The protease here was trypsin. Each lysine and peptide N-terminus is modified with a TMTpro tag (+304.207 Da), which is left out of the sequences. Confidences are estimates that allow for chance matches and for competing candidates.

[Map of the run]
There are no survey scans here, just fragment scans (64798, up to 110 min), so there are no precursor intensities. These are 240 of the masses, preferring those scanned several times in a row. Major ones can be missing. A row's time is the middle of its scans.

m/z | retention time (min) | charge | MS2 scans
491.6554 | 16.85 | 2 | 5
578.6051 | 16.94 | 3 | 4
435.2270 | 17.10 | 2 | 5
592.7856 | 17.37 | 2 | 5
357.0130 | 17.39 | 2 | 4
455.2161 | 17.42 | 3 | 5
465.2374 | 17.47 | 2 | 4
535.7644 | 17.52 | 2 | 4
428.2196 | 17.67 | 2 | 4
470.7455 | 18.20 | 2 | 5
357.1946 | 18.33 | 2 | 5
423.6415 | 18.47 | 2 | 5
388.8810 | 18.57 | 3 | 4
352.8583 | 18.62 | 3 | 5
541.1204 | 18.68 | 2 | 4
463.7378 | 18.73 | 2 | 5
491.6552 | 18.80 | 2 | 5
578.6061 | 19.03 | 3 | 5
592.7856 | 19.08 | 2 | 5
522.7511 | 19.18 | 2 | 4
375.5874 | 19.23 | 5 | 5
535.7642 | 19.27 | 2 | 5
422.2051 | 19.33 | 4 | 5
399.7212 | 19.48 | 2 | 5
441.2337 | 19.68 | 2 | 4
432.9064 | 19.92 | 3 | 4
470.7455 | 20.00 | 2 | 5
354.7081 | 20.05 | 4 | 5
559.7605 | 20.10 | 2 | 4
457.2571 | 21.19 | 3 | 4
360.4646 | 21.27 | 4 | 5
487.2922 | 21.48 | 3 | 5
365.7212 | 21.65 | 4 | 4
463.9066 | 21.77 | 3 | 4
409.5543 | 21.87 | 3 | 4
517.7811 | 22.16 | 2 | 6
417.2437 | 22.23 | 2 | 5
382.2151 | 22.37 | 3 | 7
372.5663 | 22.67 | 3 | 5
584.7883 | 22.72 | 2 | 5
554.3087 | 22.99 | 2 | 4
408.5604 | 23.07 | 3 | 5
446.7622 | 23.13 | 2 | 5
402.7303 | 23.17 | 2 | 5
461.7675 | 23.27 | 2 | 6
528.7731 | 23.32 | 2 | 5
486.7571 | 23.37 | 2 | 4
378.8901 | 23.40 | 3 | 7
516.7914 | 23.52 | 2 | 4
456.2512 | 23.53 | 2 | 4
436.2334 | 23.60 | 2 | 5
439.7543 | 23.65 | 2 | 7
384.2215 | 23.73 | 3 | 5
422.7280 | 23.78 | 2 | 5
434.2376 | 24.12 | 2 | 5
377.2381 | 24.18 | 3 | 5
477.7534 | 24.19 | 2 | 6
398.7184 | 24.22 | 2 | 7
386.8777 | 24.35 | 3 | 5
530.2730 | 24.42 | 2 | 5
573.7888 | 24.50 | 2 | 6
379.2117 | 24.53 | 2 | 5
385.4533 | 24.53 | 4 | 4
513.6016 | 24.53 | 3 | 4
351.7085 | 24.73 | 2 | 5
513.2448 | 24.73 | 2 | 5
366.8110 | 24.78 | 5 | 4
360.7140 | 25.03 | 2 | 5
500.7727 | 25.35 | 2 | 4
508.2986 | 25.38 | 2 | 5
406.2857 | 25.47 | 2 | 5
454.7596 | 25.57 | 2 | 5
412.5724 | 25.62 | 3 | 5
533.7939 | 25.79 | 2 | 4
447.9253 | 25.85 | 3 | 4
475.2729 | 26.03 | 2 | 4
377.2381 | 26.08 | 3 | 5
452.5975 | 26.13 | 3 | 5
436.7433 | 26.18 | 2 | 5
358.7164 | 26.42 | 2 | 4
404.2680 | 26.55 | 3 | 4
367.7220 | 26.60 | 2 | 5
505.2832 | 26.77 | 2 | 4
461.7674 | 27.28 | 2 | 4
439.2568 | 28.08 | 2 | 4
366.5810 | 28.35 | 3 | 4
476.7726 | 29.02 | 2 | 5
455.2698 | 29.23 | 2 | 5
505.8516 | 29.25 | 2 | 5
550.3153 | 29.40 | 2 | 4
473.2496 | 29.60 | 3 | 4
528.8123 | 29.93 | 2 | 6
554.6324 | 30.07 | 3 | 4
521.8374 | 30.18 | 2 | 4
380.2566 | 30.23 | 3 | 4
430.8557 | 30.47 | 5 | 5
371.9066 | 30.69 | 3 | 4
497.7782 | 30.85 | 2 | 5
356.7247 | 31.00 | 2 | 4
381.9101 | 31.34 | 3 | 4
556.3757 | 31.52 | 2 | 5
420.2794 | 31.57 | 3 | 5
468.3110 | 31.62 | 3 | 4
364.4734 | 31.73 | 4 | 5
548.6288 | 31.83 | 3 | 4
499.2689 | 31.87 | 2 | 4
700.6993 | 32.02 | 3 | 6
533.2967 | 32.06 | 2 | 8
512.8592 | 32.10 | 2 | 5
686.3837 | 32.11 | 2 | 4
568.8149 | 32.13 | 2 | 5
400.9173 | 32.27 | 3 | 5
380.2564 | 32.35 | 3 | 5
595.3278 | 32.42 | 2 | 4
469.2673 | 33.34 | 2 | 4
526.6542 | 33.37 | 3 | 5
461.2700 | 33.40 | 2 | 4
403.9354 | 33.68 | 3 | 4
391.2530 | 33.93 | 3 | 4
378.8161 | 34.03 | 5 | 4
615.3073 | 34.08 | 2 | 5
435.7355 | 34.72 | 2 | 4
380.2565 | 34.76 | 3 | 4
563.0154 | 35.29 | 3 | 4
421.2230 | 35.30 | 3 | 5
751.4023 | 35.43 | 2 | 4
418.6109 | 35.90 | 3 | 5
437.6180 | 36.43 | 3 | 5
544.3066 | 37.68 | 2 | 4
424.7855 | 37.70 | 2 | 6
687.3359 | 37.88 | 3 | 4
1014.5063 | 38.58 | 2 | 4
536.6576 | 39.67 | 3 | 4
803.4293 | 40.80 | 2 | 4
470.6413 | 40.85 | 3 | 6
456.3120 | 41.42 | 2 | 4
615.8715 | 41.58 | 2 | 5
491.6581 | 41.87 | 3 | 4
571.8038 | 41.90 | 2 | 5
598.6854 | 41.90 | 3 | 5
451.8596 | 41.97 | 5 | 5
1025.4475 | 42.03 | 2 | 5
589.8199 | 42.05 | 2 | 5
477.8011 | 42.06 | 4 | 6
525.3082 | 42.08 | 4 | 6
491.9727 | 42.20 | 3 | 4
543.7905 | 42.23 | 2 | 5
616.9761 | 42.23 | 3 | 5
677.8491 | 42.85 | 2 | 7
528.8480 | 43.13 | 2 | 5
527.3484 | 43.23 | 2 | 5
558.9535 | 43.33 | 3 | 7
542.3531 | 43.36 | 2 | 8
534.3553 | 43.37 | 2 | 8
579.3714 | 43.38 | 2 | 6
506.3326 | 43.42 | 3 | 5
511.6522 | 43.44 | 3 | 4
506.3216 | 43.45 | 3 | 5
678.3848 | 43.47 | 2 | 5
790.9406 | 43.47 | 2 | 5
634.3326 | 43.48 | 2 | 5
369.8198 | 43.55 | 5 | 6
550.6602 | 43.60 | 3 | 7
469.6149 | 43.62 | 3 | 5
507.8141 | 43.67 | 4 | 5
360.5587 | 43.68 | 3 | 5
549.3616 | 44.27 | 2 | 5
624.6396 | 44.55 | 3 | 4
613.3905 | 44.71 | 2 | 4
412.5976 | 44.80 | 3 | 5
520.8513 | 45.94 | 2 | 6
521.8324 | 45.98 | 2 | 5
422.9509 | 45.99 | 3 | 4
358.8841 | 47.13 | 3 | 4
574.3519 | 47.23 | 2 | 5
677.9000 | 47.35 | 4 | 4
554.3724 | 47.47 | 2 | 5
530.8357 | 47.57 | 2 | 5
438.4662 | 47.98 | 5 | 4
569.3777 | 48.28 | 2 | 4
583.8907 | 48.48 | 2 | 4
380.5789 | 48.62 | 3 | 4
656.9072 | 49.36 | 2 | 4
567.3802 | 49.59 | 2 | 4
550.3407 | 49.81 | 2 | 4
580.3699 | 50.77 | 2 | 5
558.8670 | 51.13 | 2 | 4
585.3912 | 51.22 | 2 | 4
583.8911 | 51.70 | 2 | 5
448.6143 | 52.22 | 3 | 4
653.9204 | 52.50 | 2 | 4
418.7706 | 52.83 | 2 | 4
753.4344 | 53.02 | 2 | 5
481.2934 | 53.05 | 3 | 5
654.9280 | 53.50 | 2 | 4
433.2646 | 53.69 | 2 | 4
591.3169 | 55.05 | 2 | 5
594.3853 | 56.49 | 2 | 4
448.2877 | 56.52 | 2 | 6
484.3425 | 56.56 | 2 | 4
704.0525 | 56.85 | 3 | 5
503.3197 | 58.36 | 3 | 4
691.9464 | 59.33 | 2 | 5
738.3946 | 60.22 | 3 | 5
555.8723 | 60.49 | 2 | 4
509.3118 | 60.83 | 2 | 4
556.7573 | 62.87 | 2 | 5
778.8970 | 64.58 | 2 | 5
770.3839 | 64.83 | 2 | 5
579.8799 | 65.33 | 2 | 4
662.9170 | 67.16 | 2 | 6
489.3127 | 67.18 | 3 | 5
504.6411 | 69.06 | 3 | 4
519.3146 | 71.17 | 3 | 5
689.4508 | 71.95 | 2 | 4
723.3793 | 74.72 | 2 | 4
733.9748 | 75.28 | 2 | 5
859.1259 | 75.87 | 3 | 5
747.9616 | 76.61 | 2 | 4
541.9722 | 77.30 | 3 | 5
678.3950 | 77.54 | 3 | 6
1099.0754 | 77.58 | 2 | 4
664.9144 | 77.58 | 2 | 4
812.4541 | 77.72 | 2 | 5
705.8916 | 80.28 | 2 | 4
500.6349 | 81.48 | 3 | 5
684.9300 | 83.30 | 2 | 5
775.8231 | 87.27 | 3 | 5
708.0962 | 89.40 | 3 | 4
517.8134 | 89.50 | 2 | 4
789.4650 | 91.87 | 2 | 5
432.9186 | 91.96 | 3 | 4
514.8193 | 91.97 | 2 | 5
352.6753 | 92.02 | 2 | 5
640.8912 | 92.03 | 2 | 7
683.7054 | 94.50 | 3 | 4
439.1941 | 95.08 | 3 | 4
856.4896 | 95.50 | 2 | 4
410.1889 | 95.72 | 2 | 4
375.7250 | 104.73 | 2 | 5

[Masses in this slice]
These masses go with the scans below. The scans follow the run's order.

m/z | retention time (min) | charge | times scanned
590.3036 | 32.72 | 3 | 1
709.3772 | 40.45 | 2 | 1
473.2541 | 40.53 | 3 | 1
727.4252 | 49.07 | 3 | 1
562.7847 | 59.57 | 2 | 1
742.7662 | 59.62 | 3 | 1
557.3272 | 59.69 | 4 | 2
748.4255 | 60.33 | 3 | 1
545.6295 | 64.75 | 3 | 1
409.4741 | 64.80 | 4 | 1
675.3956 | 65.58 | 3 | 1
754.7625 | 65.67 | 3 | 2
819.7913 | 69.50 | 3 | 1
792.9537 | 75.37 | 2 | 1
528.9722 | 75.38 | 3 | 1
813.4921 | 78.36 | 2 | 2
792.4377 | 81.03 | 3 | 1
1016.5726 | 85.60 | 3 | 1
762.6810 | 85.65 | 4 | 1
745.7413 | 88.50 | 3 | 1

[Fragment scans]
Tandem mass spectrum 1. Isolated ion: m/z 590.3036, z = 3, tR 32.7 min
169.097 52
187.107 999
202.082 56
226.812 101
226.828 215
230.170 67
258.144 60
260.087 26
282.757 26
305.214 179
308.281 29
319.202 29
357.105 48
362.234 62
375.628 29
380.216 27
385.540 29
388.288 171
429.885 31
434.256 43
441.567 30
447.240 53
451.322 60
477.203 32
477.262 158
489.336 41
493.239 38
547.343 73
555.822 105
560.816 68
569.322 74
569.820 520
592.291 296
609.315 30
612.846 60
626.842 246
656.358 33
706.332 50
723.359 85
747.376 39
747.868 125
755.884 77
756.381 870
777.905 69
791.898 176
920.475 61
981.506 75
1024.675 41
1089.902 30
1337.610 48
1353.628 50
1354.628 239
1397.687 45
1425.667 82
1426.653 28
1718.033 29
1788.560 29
Fragment ions: 169.097 y2-H2O, 187.107 y2, 202.082 int. NS, 258.144 y3, 260.087 int. SGD, 305.214 whole tag, 362.234 b1, 477.262 b2, 560.816 b5-H2O^2, 569.820 b5^2, 592.291 b3, 626.842 b6^2, 706.332 b4, 747.376 b9-H2O^2, 747.868 b9-NH3^2, 756.381 b9^2, 791.898 b10^2
Peptide: GDDNKNSGDAPA
Certainty: 0.99
Close rivals: nothing close

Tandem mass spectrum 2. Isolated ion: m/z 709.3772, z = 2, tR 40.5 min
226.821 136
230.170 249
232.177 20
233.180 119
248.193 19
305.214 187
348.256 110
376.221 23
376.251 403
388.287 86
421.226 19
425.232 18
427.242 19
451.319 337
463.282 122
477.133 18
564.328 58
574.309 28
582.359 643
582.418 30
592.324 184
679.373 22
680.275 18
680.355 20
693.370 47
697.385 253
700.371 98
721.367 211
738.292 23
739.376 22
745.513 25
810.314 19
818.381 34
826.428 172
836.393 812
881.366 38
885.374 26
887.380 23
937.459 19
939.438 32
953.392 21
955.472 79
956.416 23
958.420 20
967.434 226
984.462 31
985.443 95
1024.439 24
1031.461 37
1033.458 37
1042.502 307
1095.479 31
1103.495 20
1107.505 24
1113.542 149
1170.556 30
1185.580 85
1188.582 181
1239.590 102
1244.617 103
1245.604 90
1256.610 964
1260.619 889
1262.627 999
Fragment ions: 305.214 whole tag, 348.256 a1, 376.251 b1, 451.319 y1, 463.282 b2, 564.328 a3, 574.309 b3-H2O, 582.359 y2, 592.324 b3, 679.373 y3-H2O, 680.355 y3-NH3, 693.370 a4, 697.385 y3, 700.371 parent-H2O^2, 721.367 b4, 818.381 b5-H2O, 826.428 y4, 836.393 b5, 937.459 y5-H2O, 939.438 a6, 955.472 y5, 967.434 b6, 1042.502 y6
Peptide: ASEEDMK
Certainty: 0.99
Close rivals: nothing close

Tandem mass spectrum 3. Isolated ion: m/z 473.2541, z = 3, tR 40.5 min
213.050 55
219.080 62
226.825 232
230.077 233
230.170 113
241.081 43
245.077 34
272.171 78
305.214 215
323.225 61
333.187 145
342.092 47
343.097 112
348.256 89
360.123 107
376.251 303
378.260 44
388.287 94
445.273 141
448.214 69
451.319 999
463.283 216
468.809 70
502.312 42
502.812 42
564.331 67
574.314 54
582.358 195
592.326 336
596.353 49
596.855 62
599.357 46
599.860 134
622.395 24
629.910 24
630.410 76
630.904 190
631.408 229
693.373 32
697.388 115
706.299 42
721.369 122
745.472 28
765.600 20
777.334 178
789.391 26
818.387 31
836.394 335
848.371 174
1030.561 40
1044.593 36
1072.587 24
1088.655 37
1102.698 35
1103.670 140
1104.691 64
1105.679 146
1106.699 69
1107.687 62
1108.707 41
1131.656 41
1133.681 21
The same neutral mass as scan 2, in a different charge state and at about the same time. Shared peaks include scan 2's b1, b2, b3, b4, b5, y1, y2 and y3.
Fragment ions: 245.077 int. ED, 305.214 whole tag, 348.256 a1, 376.251 b1, 445.273 b2-H2O, 451.319 y1, 463.283 b2, 564.331 a3, 574.314 b3-H2O, 582.358 y2, 592.326 b3, 693.373 a4, 697.388 y3, 721.369 b4, 818.387 b5-H2O, 836.394 b5
Peptide: ASEEDMK
Certainty: 0.98
Close rivals: nothing close

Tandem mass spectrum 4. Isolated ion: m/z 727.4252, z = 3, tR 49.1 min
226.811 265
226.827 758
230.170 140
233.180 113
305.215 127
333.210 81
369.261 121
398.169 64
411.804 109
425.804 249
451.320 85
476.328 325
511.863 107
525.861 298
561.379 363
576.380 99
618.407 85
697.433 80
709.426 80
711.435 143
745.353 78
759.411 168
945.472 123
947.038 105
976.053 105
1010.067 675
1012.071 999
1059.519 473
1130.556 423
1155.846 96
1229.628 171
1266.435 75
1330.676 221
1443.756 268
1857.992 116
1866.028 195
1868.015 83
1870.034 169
Fragment ions: 305.215 whole tag, 369.261 b1^2, 425.804 b2^2, 476.328 b3^2, 525.861 b4^2, 561.379 b5^2, 618.407 b7^2, 711.435 b9^2, 759.411 y8, 945.472 y10, 947.038 b15^2, 1059.519 y12, 1130.556 y13, 1229.628 y14, 1330.676 y15, 1443.756 y16
Peptide: KITVAGGGESGQAGAIR
Certainty: 0.99
Close rivals: nothing close

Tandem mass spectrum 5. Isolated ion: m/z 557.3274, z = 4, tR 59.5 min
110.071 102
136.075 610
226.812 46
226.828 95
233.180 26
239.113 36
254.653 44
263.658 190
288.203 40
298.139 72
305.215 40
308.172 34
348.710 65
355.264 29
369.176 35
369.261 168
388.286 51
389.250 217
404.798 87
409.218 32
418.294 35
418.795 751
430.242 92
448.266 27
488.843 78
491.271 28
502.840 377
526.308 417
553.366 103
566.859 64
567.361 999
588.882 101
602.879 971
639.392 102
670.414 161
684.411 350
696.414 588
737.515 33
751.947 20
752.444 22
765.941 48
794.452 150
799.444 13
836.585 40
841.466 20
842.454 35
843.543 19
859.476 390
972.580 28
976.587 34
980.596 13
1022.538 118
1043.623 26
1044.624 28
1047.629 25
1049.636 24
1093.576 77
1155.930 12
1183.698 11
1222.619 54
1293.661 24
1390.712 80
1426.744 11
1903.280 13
Fragment ions: 110.071 imm. H, 136.075 imm. Y, 239.113 int. HT, 254.653 y4-H2O^2, 263.658 y4^2, 288.203 y2, 298.139 int. PAE, 305.215 whole tag, 308.172 int. GIH, 348.710 y6^2, 369.176 int. PAEA, 369.261 b1^2, 389.250 y3, 409.218 int. GIHT, 418.795 b2^2, 430.242 y7^2, 502.840 b4^2, 526.308 y4, 567.361 b5^2, 602.879 b6^2, 639.392 y5, 684.411 b7^2, 696.414 y6, 737.515 b1, 765.941 b8^2, 794.452 b9^2, 836.585 b2, 841.466 y7-H2O, 842.454 y7-NH3, 859.476 y7, 1022.538 y8, 1093.576 y9, 1222.619 y10, 1293.661 y11, 1390.712 y12
Peptide: KVPAEAYYGIHTLR
Certainty: 0.99
Close rivals: nothing close

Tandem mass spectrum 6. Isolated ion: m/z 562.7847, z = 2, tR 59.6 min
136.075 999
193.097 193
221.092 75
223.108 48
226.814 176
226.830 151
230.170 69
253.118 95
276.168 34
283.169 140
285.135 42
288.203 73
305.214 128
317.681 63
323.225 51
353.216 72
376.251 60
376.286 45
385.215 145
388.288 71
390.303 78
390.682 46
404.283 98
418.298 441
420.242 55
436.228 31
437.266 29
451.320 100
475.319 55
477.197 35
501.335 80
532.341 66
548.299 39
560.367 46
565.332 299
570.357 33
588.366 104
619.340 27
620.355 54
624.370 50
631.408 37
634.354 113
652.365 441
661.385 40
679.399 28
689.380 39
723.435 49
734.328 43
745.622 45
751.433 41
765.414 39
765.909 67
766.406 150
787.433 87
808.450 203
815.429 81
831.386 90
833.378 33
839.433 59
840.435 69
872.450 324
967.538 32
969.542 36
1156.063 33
Fragment ions: 136.075 imm. Y, 193.097 int. YG-CO, 221.092 int. YG, 253.118 y2, 305.214 whole tag, 390.303 a1, 418.298 b1, 501.335 b2-CH4SO, 565.332 b2, 588.366 b3-CH4SO, 624.370 a3, 634.354 b3-H2O, 652.365 b3, 751.433 b4-CH4SO, 787.433 a4, 808.450 b5-CH4SO, 815.429 b4, 872.450 b5
Peptide: LM[Oxidation]SYGYA
Certainty: 0.95
Close rivals: nothing close

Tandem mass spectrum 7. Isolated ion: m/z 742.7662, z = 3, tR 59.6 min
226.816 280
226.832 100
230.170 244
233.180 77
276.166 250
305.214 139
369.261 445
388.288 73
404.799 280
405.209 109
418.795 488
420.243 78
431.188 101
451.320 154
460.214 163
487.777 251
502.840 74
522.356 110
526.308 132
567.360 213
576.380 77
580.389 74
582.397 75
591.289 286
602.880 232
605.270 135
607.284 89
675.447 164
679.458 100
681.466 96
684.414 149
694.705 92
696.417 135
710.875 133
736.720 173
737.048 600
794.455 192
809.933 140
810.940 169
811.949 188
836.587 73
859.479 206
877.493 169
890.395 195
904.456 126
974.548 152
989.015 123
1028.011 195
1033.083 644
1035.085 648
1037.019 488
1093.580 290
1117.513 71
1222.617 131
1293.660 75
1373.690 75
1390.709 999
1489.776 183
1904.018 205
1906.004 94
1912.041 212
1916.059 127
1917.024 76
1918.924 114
Same neutral mass as scan 5, at another charge and at about the same time. The peaks in common include that scan's b9^2, y4, y6, y7, y9, y10, y11 and y12.
Fragment ions: 305.214 whole tag, 369.261 b1^2, 418.795 b2^2, 502.840 b4^2, 526.308 y4, 567.360 b5^2, 602.880 b6^2, 684.414 b7^2, 696.417 y6, 794.455 b9^2, 836.587 b2, 859.479 y7, 1093.580 y9, 1222.617 y10, 1293.660 y11, 1373.690 y12-NH3, 1390.709 y12, 1489.776 y13
Peptide: KVPAEAYYGIHTLR
Certainty: 0.99
Close rivals: nothing close

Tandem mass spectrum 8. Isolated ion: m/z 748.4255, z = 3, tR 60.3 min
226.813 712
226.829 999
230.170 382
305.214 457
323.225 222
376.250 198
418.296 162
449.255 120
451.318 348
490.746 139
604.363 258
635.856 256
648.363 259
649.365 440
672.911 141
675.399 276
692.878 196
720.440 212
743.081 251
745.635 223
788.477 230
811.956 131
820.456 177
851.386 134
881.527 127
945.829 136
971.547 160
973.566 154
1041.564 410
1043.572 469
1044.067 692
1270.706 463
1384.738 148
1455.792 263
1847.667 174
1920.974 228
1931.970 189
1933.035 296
Fragment ions: 305.214 whole tag, 376.250 b1, 604.363 b3, 635.856 y8^2, 675.399 b4, 692.878 y9^2, 788.477 b5, 811.956 y12-NH3^2, 820.456 y12^2, 971.547 y5, 973.566 b7, 1270.706 y8, 1384.738 y9, 1455.792 y10
Peptide: AIN[Deamidated]ALANPTTNSYKR
Certainty: 0.98
Close rivals: nothing close

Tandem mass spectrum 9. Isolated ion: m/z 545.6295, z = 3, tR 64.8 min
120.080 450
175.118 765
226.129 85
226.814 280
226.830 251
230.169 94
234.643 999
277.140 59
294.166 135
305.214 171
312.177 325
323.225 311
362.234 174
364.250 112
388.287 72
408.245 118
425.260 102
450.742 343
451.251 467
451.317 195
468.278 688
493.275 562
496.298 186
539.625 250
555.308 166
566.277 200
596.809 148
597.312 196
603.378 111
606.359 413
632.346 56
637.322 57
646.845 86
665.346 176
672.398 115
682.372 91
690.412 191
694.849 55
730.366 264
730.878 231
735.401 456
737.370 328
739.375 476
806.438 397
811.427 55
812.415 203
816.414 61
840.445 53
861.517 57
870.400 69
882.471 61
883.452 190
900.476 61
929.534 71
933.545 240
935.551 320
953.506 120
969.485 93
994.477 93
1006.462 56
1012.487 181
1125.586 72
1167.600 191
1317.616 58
Fragment ions: 120.080 imm. F, 175.118 y1, 226.129 y3-NH3^2, 234.643 y3^2, 294.166 int. HR, 305.214 whole tag, 362.234 b1, 450.742 y7^2, 451.251 y3-NH3, 468.278 y3, 493.275 b2, 539.625 parent-H2O^3, 566.277 y4-NH3, 606.359 b3, 637.322 y10^2, 665.346 y5-NH3, 682.372 y5, 730.878 b10^2, 735.401 b4, 806.438 b5, 811.427 y6-H2O, 812.415 y6-NH3, 882.471 y7-H2O, 883.452 y7-NH3, 900.476 y7, 953.506 b6, 1012.487 y8-NH3, 1125.586 y9-NH3, 1167.600 b8
Peptide: GMLEAFVDHRR
Certainty: 0.99
Close rivals: nothing close

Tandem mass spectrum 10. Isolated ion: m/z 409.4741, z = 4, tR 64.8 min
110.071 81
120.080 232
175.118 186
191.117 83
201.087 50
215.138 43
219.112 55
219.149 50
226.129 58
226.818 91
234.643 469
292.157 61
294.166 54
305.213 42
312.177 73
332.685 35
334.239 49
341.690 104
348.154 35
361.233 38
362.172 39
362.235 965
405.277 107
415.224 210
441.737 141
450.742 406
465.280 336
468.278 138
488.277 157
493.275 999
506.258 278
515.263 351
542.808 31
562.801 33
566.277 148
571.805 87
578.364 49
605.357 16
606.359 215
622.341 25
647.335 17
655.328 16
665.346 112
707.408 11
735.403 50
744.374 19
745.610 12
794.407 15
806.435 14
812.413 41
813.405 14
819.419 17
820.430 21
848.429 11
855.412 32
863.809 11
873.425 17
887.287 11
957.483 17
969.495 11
Same neutral mass as scan 9, in a different charge state and at about the same time. Recurring here: that scan's b2, b3, b4, b5, y1, y3, y3^2 and y7^2.
Fragment ions: 110.071 imm. H, 120.080 imm. F, 175.118 y1, 191.117 int. AF-CO, 201.087 int. EA, 219.112 int. AF, 226.129 y3-NH3^2, 234.643 y3^2, 292.157 y4^2, 294.166 int. HR, 305.213 whole tag, 332.685 y5-H2O^2, 334.239 a1, 341.690 y5^2, 348.154 int. EAF, 362.172 int. FVD, 362.235 b1, 415.224 y6^2, 441.737 y7-H2O^2, 450.742 y7^2, 465.280 a2, 468.278 y3, 493.275 b2, 506.258 y8-H2O^2, 515.263 y8^2, 562.801 y9-H2O^2, 566.277 y4-NH3, 571.805 y9^2, 578.364 a3, 606.359 b3, 665.346 y5-NH3, 707.408 a4, 735.403 b4, 806.435 b5, 812.413 y6-NH3
Peptide: GMLEAFVDHRR
Certainty: 0.99
Close rivals: nothing close

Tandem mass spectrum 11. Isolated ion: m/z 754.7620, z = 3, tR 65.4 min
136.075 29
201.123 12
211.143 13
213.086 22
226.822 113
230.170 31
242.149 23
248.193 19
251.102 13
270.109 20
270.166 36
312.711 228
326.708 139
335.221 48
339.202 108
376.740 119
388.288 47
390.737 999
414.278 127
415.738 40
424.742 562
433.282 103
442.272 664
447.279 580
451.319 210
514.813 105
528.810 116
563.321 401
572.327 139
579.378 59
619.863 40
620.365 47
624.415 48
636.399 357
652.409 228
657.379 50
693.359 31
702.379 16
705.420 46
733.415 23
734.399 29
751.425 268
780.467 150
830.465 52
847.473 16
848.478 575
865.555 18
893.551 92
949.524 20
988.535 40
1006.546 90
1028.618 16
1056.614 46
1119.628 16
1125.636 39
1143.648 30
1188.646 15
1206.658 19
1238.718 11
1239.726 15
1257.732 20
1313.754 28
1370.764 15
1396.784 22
Fragment ions: none made
Peptide: no confident match

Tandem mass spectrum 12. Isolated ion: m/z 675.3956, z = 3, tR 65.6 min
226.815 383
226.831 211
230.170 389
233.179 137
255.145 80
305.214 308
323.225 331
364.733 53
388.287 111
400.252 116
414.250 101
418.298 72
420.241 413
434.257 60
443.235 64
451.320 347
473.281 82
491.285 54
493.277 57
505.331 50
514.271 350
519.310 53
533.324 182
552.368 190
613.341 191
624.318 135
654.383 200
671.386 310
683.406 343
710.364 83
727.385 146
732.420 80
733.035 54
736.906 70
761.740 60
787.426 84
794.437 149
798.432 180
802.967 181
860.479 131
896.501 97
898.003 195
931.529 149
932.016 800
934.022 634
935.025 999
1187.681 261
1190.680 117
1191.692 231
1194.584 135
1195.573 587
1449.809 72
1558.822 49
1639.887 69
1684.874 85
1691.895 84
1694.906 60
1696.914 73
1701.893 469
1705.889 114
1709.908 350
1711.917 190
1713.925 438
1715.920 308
Fragment ions: 305.214 whole tag, 420.241 b1, 451.320 y1, 505.331 a2, 533.324 b2, 552.368 y2, 671.386 b6^2, 683.406 y3, 736.906 b7^2, 787.426 b8^2, 794.437 b4, 798.432 y4, 802.967 y8^2
Peptide: DLFNKDMTK
Certainty: 0.99
Close rivals: nothing close

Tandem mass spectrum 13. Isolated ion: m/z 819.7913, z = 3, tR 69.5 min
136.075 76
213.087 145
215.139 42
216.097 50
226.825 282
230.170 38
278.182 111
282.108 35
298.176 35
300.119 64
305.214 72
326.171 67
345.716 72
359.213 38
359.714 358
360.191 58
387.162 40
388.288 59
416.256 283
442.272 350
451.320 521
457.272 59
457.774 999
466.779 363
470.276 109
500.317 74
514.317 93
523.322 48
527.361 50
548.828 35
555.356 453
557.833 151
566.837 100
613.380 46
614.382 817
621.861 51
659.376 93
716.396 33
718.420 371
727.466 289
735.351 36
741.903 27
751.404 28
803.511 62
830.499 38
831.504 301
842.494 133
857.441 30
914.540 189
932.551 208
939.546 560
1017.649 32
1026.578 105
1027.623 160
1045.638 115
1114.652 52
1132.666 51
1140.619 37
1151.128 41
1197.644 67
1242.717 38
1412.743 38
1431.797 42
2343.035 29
Fragment ions: 136.075 imm. Y, 213.087 int. PD, 215.139 int. LT, 216.097 int. SQ, 278.182 b2^2, 282.108 int. SPD-H2O, 300.119 int. SPD, 305.214 whole tag, 326.171 int. PDI, 359.714 b3^2, 387.162 int. SQGN, 416.256 b4^2, 442.272 b1, 451.320 y1, 457.774 b5-H2O^2, 466.779 b5^2, 470.276 y5^2, 514.317 b6-H2O^2, 523.322 b6^2, 527.361 a2, 555.356 b2, 557.833 b7-H2O^2, 566.837 b7^2, 614.382 y2, 621.861 b8-H2O^2, 659.376 b9^2, 716.396 b10^2, 718.420 b3, 727.466 y3, 751.404 b11-NH3^2, 803.511 a4, 831.504 b4, 842.494 y4, 857.441 b13-NH3^2, 914.540 b5-H2O, 932.551 b5, 939.546 y5, 1026.578 y6, 1027.623 b6-H2O, 1045.638 b6, 1114.652 b7-H2O, 1132.666 b7, 1140.619 y7, 1197.644 y8, 1242.717 b8-H2O, 1412.743 y10, 1431.797 b10
Peptide: HIYLTISQGNSPDIYK
Certainty: 0.99
Close rivals: nothing close

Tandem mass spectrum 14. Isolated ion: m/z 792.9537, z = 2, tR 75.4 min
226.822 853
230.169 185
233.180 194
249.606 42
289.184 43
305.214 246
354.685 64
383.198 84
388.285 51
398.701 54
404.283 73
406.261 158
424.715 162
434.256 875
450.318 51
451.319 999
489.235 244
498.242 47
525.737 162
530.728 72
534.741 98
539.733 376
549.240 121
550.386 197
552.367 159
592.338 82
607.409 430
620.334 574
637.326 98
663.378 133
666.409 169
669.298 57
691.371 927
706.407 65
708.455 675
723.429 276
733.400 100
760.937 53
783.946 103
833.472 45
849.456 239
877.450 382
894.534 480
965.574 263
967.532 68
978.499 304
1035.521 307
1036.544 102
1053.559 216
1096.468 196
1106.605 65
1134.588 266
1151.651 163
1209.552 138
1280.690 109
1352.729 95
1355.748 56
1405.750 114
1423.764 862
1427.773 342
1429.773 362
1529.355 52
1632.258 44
Fragment ions: 305.214 whole tag, 406.261 a1, 434.256 b1, 451.319 y1, 550.386 y2, 592.338 a2, 607.409 y3, 620.334 b2, 663.378 a3, 691.371 b3, 708.455 y4, 783.946 parent-H2O^2, 849.456 a4, 877.450 b4, 894.534 y5, 965.574 y6, 978.499 b5, 1035.521 b6, 1134.588 b7, 1151.651 y7
Peptide: EWAWTGVK
Certainty: 0.99
Close rivals: nothing close

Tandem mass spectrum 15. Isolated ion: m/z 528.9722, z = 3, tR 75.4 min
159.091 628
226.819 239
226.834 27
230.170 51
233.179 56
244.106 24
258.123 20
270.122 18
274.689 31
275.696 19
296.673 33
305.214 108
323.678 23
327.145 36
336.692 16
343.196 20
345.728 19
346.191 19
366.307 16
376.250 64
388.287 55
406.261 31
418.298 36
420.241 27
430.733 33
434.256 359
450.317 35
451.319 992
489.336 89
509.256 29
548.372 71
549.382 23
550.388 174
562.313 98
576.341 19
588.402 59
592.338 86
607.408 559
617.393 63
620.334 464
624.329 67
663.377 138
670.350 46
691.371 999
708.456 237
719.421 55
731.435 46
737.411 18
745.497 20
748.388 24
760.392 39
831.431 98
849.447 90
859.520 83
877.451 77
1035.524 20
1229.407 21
The same neutral mass as scan 14, in a different charge state and at about the same time. Recurring here: that scan's b2, b3, b4, b6, y1, y2, y3 and y4.
Fragment ions: 159.091 imm. W, 258.123 int. WA, 275.696 y2^2, 305.214 whole tag, 345.728 y4-H2O^2, 406.261 a1, 434.256 b1, 451.319 y1, 550.388 y2, 592.338 a2, 607.408 y3, 620.334 b2, 663.377 a3, 691.371 b3, 708.456 y4, 877.451 b4, 1035.524 b6
Peptide: EWAWTGVK
Certainty: 0.99
Close rivals: nothing close

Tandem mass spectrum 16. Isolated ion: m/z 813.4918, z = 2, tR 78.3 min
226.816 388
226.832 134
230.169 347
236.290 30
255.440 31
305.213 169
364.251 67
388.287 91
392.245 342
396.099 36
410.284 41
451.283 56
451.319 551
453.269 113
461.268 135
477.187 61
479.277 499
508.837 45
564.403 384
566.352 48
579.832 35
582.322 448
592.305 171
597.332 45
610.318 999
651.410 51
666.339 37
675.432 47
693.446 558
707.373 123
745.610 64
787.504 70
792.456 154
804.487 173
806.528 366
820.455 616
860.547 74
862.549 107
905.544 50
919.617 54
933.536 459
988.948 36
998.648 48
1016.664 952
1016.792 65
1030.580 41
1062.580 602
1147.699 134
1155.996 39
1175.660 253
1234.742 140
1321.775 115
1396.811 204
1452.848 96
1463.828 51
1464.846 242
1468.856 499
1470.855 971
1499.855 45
Fragment ions: 305.213 whole tag, 364.251 a1, 392.245 b1, 451.283 a2, 451.319 y1, 453.269 int. PIIE, 461.268 b2-H2O, 479.277 b2, 508.837 y6^2, 564.403 y2, 566.352 int. PIIEL, 582.322 a3, 592.305 b3-H2O, 610.318 b3, 675.432 y3-H2O, 693.446 y3, 707.373 b4, 792.456 a5, 804.487 parent-H2O^2, 806.528 y4, 820.455 b5, 905.544 a6, 919.617 y5, 933.536 b6, 998.648 y6-H2O, 1016.664 y6, 1062.580 b7, 1147.699 y7, 1175.660 b8, 1234.742 y8
Peptide: SSMPIIELK
Certainty: 0.99
Close rivals: nothing close

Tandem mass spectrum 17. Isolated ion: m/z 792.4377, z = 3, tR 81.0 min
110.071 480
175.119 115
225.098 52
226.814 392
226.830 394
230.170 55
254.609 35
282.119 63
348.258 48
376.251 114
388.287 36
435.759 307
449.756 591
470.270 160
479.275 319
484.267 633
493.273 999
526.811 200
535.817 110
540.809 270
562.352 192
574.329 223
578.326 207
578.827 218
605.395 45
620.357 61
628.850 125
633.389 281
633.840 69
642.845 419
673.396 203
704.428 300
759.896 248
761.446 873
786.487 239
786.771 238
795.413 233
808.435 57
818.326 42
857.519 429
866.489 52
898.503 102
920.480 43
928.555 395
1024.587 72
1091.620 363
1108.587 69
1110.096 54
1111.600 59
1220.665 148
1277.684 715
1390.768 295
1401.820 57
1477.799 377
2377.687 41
Fragment ions: 110.071 imm. H, 175.119 y1, 225.098 int. HS, 282.119 int. GHS, 348.258 a1, 376.251 b1, 449.756 b7^2, 484.267 b8-H2O^2, 493.273 b8^2, 540.809 b9-H2O^2, 562.352 b3, 574.329 y6, 578.326 b10^2, 578.827 b10^2 isotope, 605.395 a4, 633.389 b4, 633.840 b11-H2O^2, 642.845 b11^2, 673.396 y7, 704.428 b5, 759.896 b13^2, 761.446 b6, 786.487 y8, 795.413 b14^2, 857.519 y9, 898.503 b7, 928.555 y10, 1091.620 y11, 1220.665 y12, 1277.684 y13, 1390.768 y14, 1477.799 y15
Peptide: ASVAAGHSIGEYAALVAAGVTR
Certainty: 0.99
Close rivals: nothing close

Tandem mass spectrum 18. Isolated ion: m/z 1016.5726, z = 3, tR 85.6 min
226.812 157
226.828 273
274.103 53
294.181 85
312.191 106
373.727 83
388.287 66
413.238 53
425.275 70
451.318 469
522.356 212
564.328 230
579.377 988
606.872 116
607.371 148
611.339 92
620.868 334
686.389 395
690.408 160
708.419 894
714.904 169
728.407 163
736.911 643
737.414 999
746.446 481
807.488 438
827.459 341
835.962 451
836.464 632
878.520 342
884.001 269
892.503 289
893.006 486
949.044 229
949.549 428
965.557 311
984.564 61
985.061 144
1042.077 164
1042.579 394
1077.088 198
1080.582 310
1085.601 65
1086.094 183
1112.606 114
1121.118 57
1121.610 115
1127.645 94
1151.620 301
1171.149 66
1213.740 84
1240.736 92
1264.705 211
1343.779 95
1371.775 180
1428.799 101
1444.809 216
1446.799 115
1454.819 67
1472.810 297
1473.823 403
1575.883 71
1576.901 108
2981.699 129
Fragment ions: 274.103 int. ADS, 294.181 int. PTI-H2O, 312.191 int. PTI, 373.727 b4^2, 413.238 int. TPTI, 425.275 int. PTIL, 451.318 y1, 522.356 y2, 564.328 b8^2, 579.377 y3, 611.339 int. PTILAD, 620.868 b9^2, 686.389 b10^2, 690.408 y4-H2O, 708.419 y4, 736.911 b11^2, 737.414 b11^2 isotope, 746.446 b4, 807.488 y5, 835.962 b13^2, 836.464 b13^2 isotope, 878.520 y6, 892.503 b14^2, 893.006 b14^2 isotope, 949.044 b15^2, 949.549 b15^2 isotope, 965.557 y7, 984.564 b16^2, 1042.077 b17^2, 1042.579 b17^2 isotope, 1077.088 b18-NH3^2, 1080.582 y8, 1085.601 b18^2, 1086.094 y19-H2O^2, 1112.606 b19-NH3^2, 1121.118 b19^2, 1121.610 b19^2 isotope, 1127.645 b8, 1151.620 y9, 1240.736 b9, 1264.705 y10, 1343.779 a10, 1371.775 b10, 1454.819 b11-H2O, 1472.810 b11, 1473.823 b11 isotope, 1575.883 y13
Peptide: RLGDLPGNLMTPTILADSAVEGAK
Certainty: 0.99
Close rivals: nothing close

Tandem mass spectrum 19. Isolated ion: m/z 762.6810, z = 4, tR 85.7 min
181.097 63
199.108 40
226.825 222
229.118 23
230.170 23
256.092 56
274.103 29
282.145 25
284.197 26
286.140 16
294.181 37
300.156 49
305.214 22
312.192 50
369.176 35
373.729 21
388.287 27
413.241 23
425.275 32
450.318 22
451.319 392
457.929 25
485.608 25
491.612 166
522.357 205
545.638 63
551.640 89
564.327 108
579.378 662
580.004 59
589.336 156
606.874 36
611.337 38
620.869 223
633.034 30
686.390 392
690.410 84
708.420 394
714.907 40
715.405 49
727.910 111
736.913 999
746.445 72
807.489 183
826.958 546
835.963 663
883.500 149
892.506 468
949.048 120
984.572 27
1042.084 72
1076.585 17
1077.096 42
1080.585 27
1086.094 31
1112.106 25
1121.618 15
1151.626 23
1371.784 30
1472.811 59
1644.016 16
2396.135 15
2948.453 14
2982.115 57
The same neutral mass as scan 18, at another charge and at about the same time. Shared peaks include scan 18's b17^2, y1, y2, y3, y4, y5, y8 and y9.
Fragment ions: 181.097 int. TP-H2O, 199.108 int. TP, 229.118 int. DL, 256.092 int. ADS-H2O, 274.103 int. ADS, 282.145 int. TPT-H2O, 286.140 int. LGD, 294.181 int. PTI-H2O, 300.156 int. TPT, 305.214 whole tag, 312.192 int. PTI, 373.729 b4^2, 413.241 int. TPTI, 425.275 int. PTIL, 451.319 y1, 522.357 y2, 564.327 b8^2, 579.378 y3, 611.337 int. PTILAD, 620.869 b9^2, 686.390 b10^2, 690.410 y4-H2O, 708.420 y4, 727.910 b11-H2O^2, 736.913 b11^2, 746.445 b4, 807.489 y5, 826.958 b13-H2O^2, 835.963 b13^2, 883.500 b14-H2O^2, 892.506 b14^2, 949.048 b15^2, 984.572 b16^2, 1042.084 b17^2, 1076.585 b18-H2O^2, 1080.585 y8, 1086.094 y19-H2O^2, 1112.106 b19-H2O^2, 1151.626 y9, 1371.784 b10, 1472.811 b11
Peptide: RLGDLPGNLMTPTILADSAVEGAK
Certainty: 0.99
Close rivals: nothing close

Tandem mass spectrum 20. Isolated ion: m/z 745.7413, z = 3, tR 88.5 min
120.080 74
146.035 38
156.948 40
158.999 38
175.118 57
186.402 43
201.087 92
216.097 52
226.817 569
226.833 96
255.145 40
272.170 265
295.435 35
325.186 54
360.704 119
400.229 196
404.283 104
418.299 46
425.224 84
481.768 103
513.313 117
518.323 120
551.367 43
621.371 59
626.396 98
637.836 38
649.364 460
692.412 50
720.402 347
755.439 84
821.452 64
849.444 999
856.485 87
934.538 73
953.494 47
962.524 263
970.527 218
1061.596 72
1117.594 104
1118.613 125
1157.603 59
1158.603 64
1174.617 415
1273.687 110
Fragment ions: 120.080 imm. F, 175.118 y1, 201.087 int. AE, 216.097 int. NT, 255.145 y2-NH3, 272.170 y2, 400.229 y3, 404.283 b1, 513.313 y4, 518.323 b3, 621.371 a4, 626.396 y5, 649.364 b4, 720.402 b5, 755.439 y6, 821.452 a6, 849.444 b6, 856.485 y7, 953.494 y8-NH3, 962.524 b7, 970.527 y8, 1061.596 b8, 1117.594 y9, 1118.613 b9, 1174.617 y10, 1273.687 y11
Peptide: VGGMAEIVGFNTELLQPR
Certainty: 0.99
Close rivals: nothing close

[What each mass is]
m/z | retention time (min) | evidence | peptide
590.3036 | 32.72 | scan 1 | GDDNKNSGDAPA
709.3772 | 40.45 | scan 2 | ASEEDMK
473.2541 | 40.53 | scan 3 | ASEEDMK
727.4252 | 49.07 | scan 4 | KITVAGGGESGQAGAIR
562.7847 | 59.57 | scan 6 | LM[Oxidation]SYGYA
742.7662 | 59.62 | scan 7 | KVPAEAYYGIHTLR
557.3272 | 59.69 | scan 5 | KVPAEAYYGIHTLR
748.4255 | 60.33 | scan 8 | AIN[Deamidated]ALANPTTNSYKR
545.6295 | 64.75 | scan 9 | GMLEAFVDHRR
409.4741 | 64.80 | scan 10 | GMLEAFVDHRR
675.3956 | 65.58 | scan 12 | DLFNKDMTK
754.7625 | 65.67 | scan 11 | unlabelled
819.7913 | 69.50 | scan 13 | HIYLTISQGNSPDIYK
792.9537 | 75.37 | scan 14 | EWAWTGVK
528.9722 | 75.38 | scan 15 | EWAWTGVK
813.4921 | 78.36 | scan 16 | SSMPIIELK
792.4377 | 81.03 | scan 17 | ASVAAGHSIGEYAALVAAGVTR
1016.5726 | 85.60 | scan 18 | RLGDLPGNLMTPTILADSAVEGAK
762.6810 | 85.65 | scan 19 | RLGDLPGNLMTPTILADSAVEGAK
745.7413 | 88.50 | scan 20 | VGGMAEIVGFNTELLQPR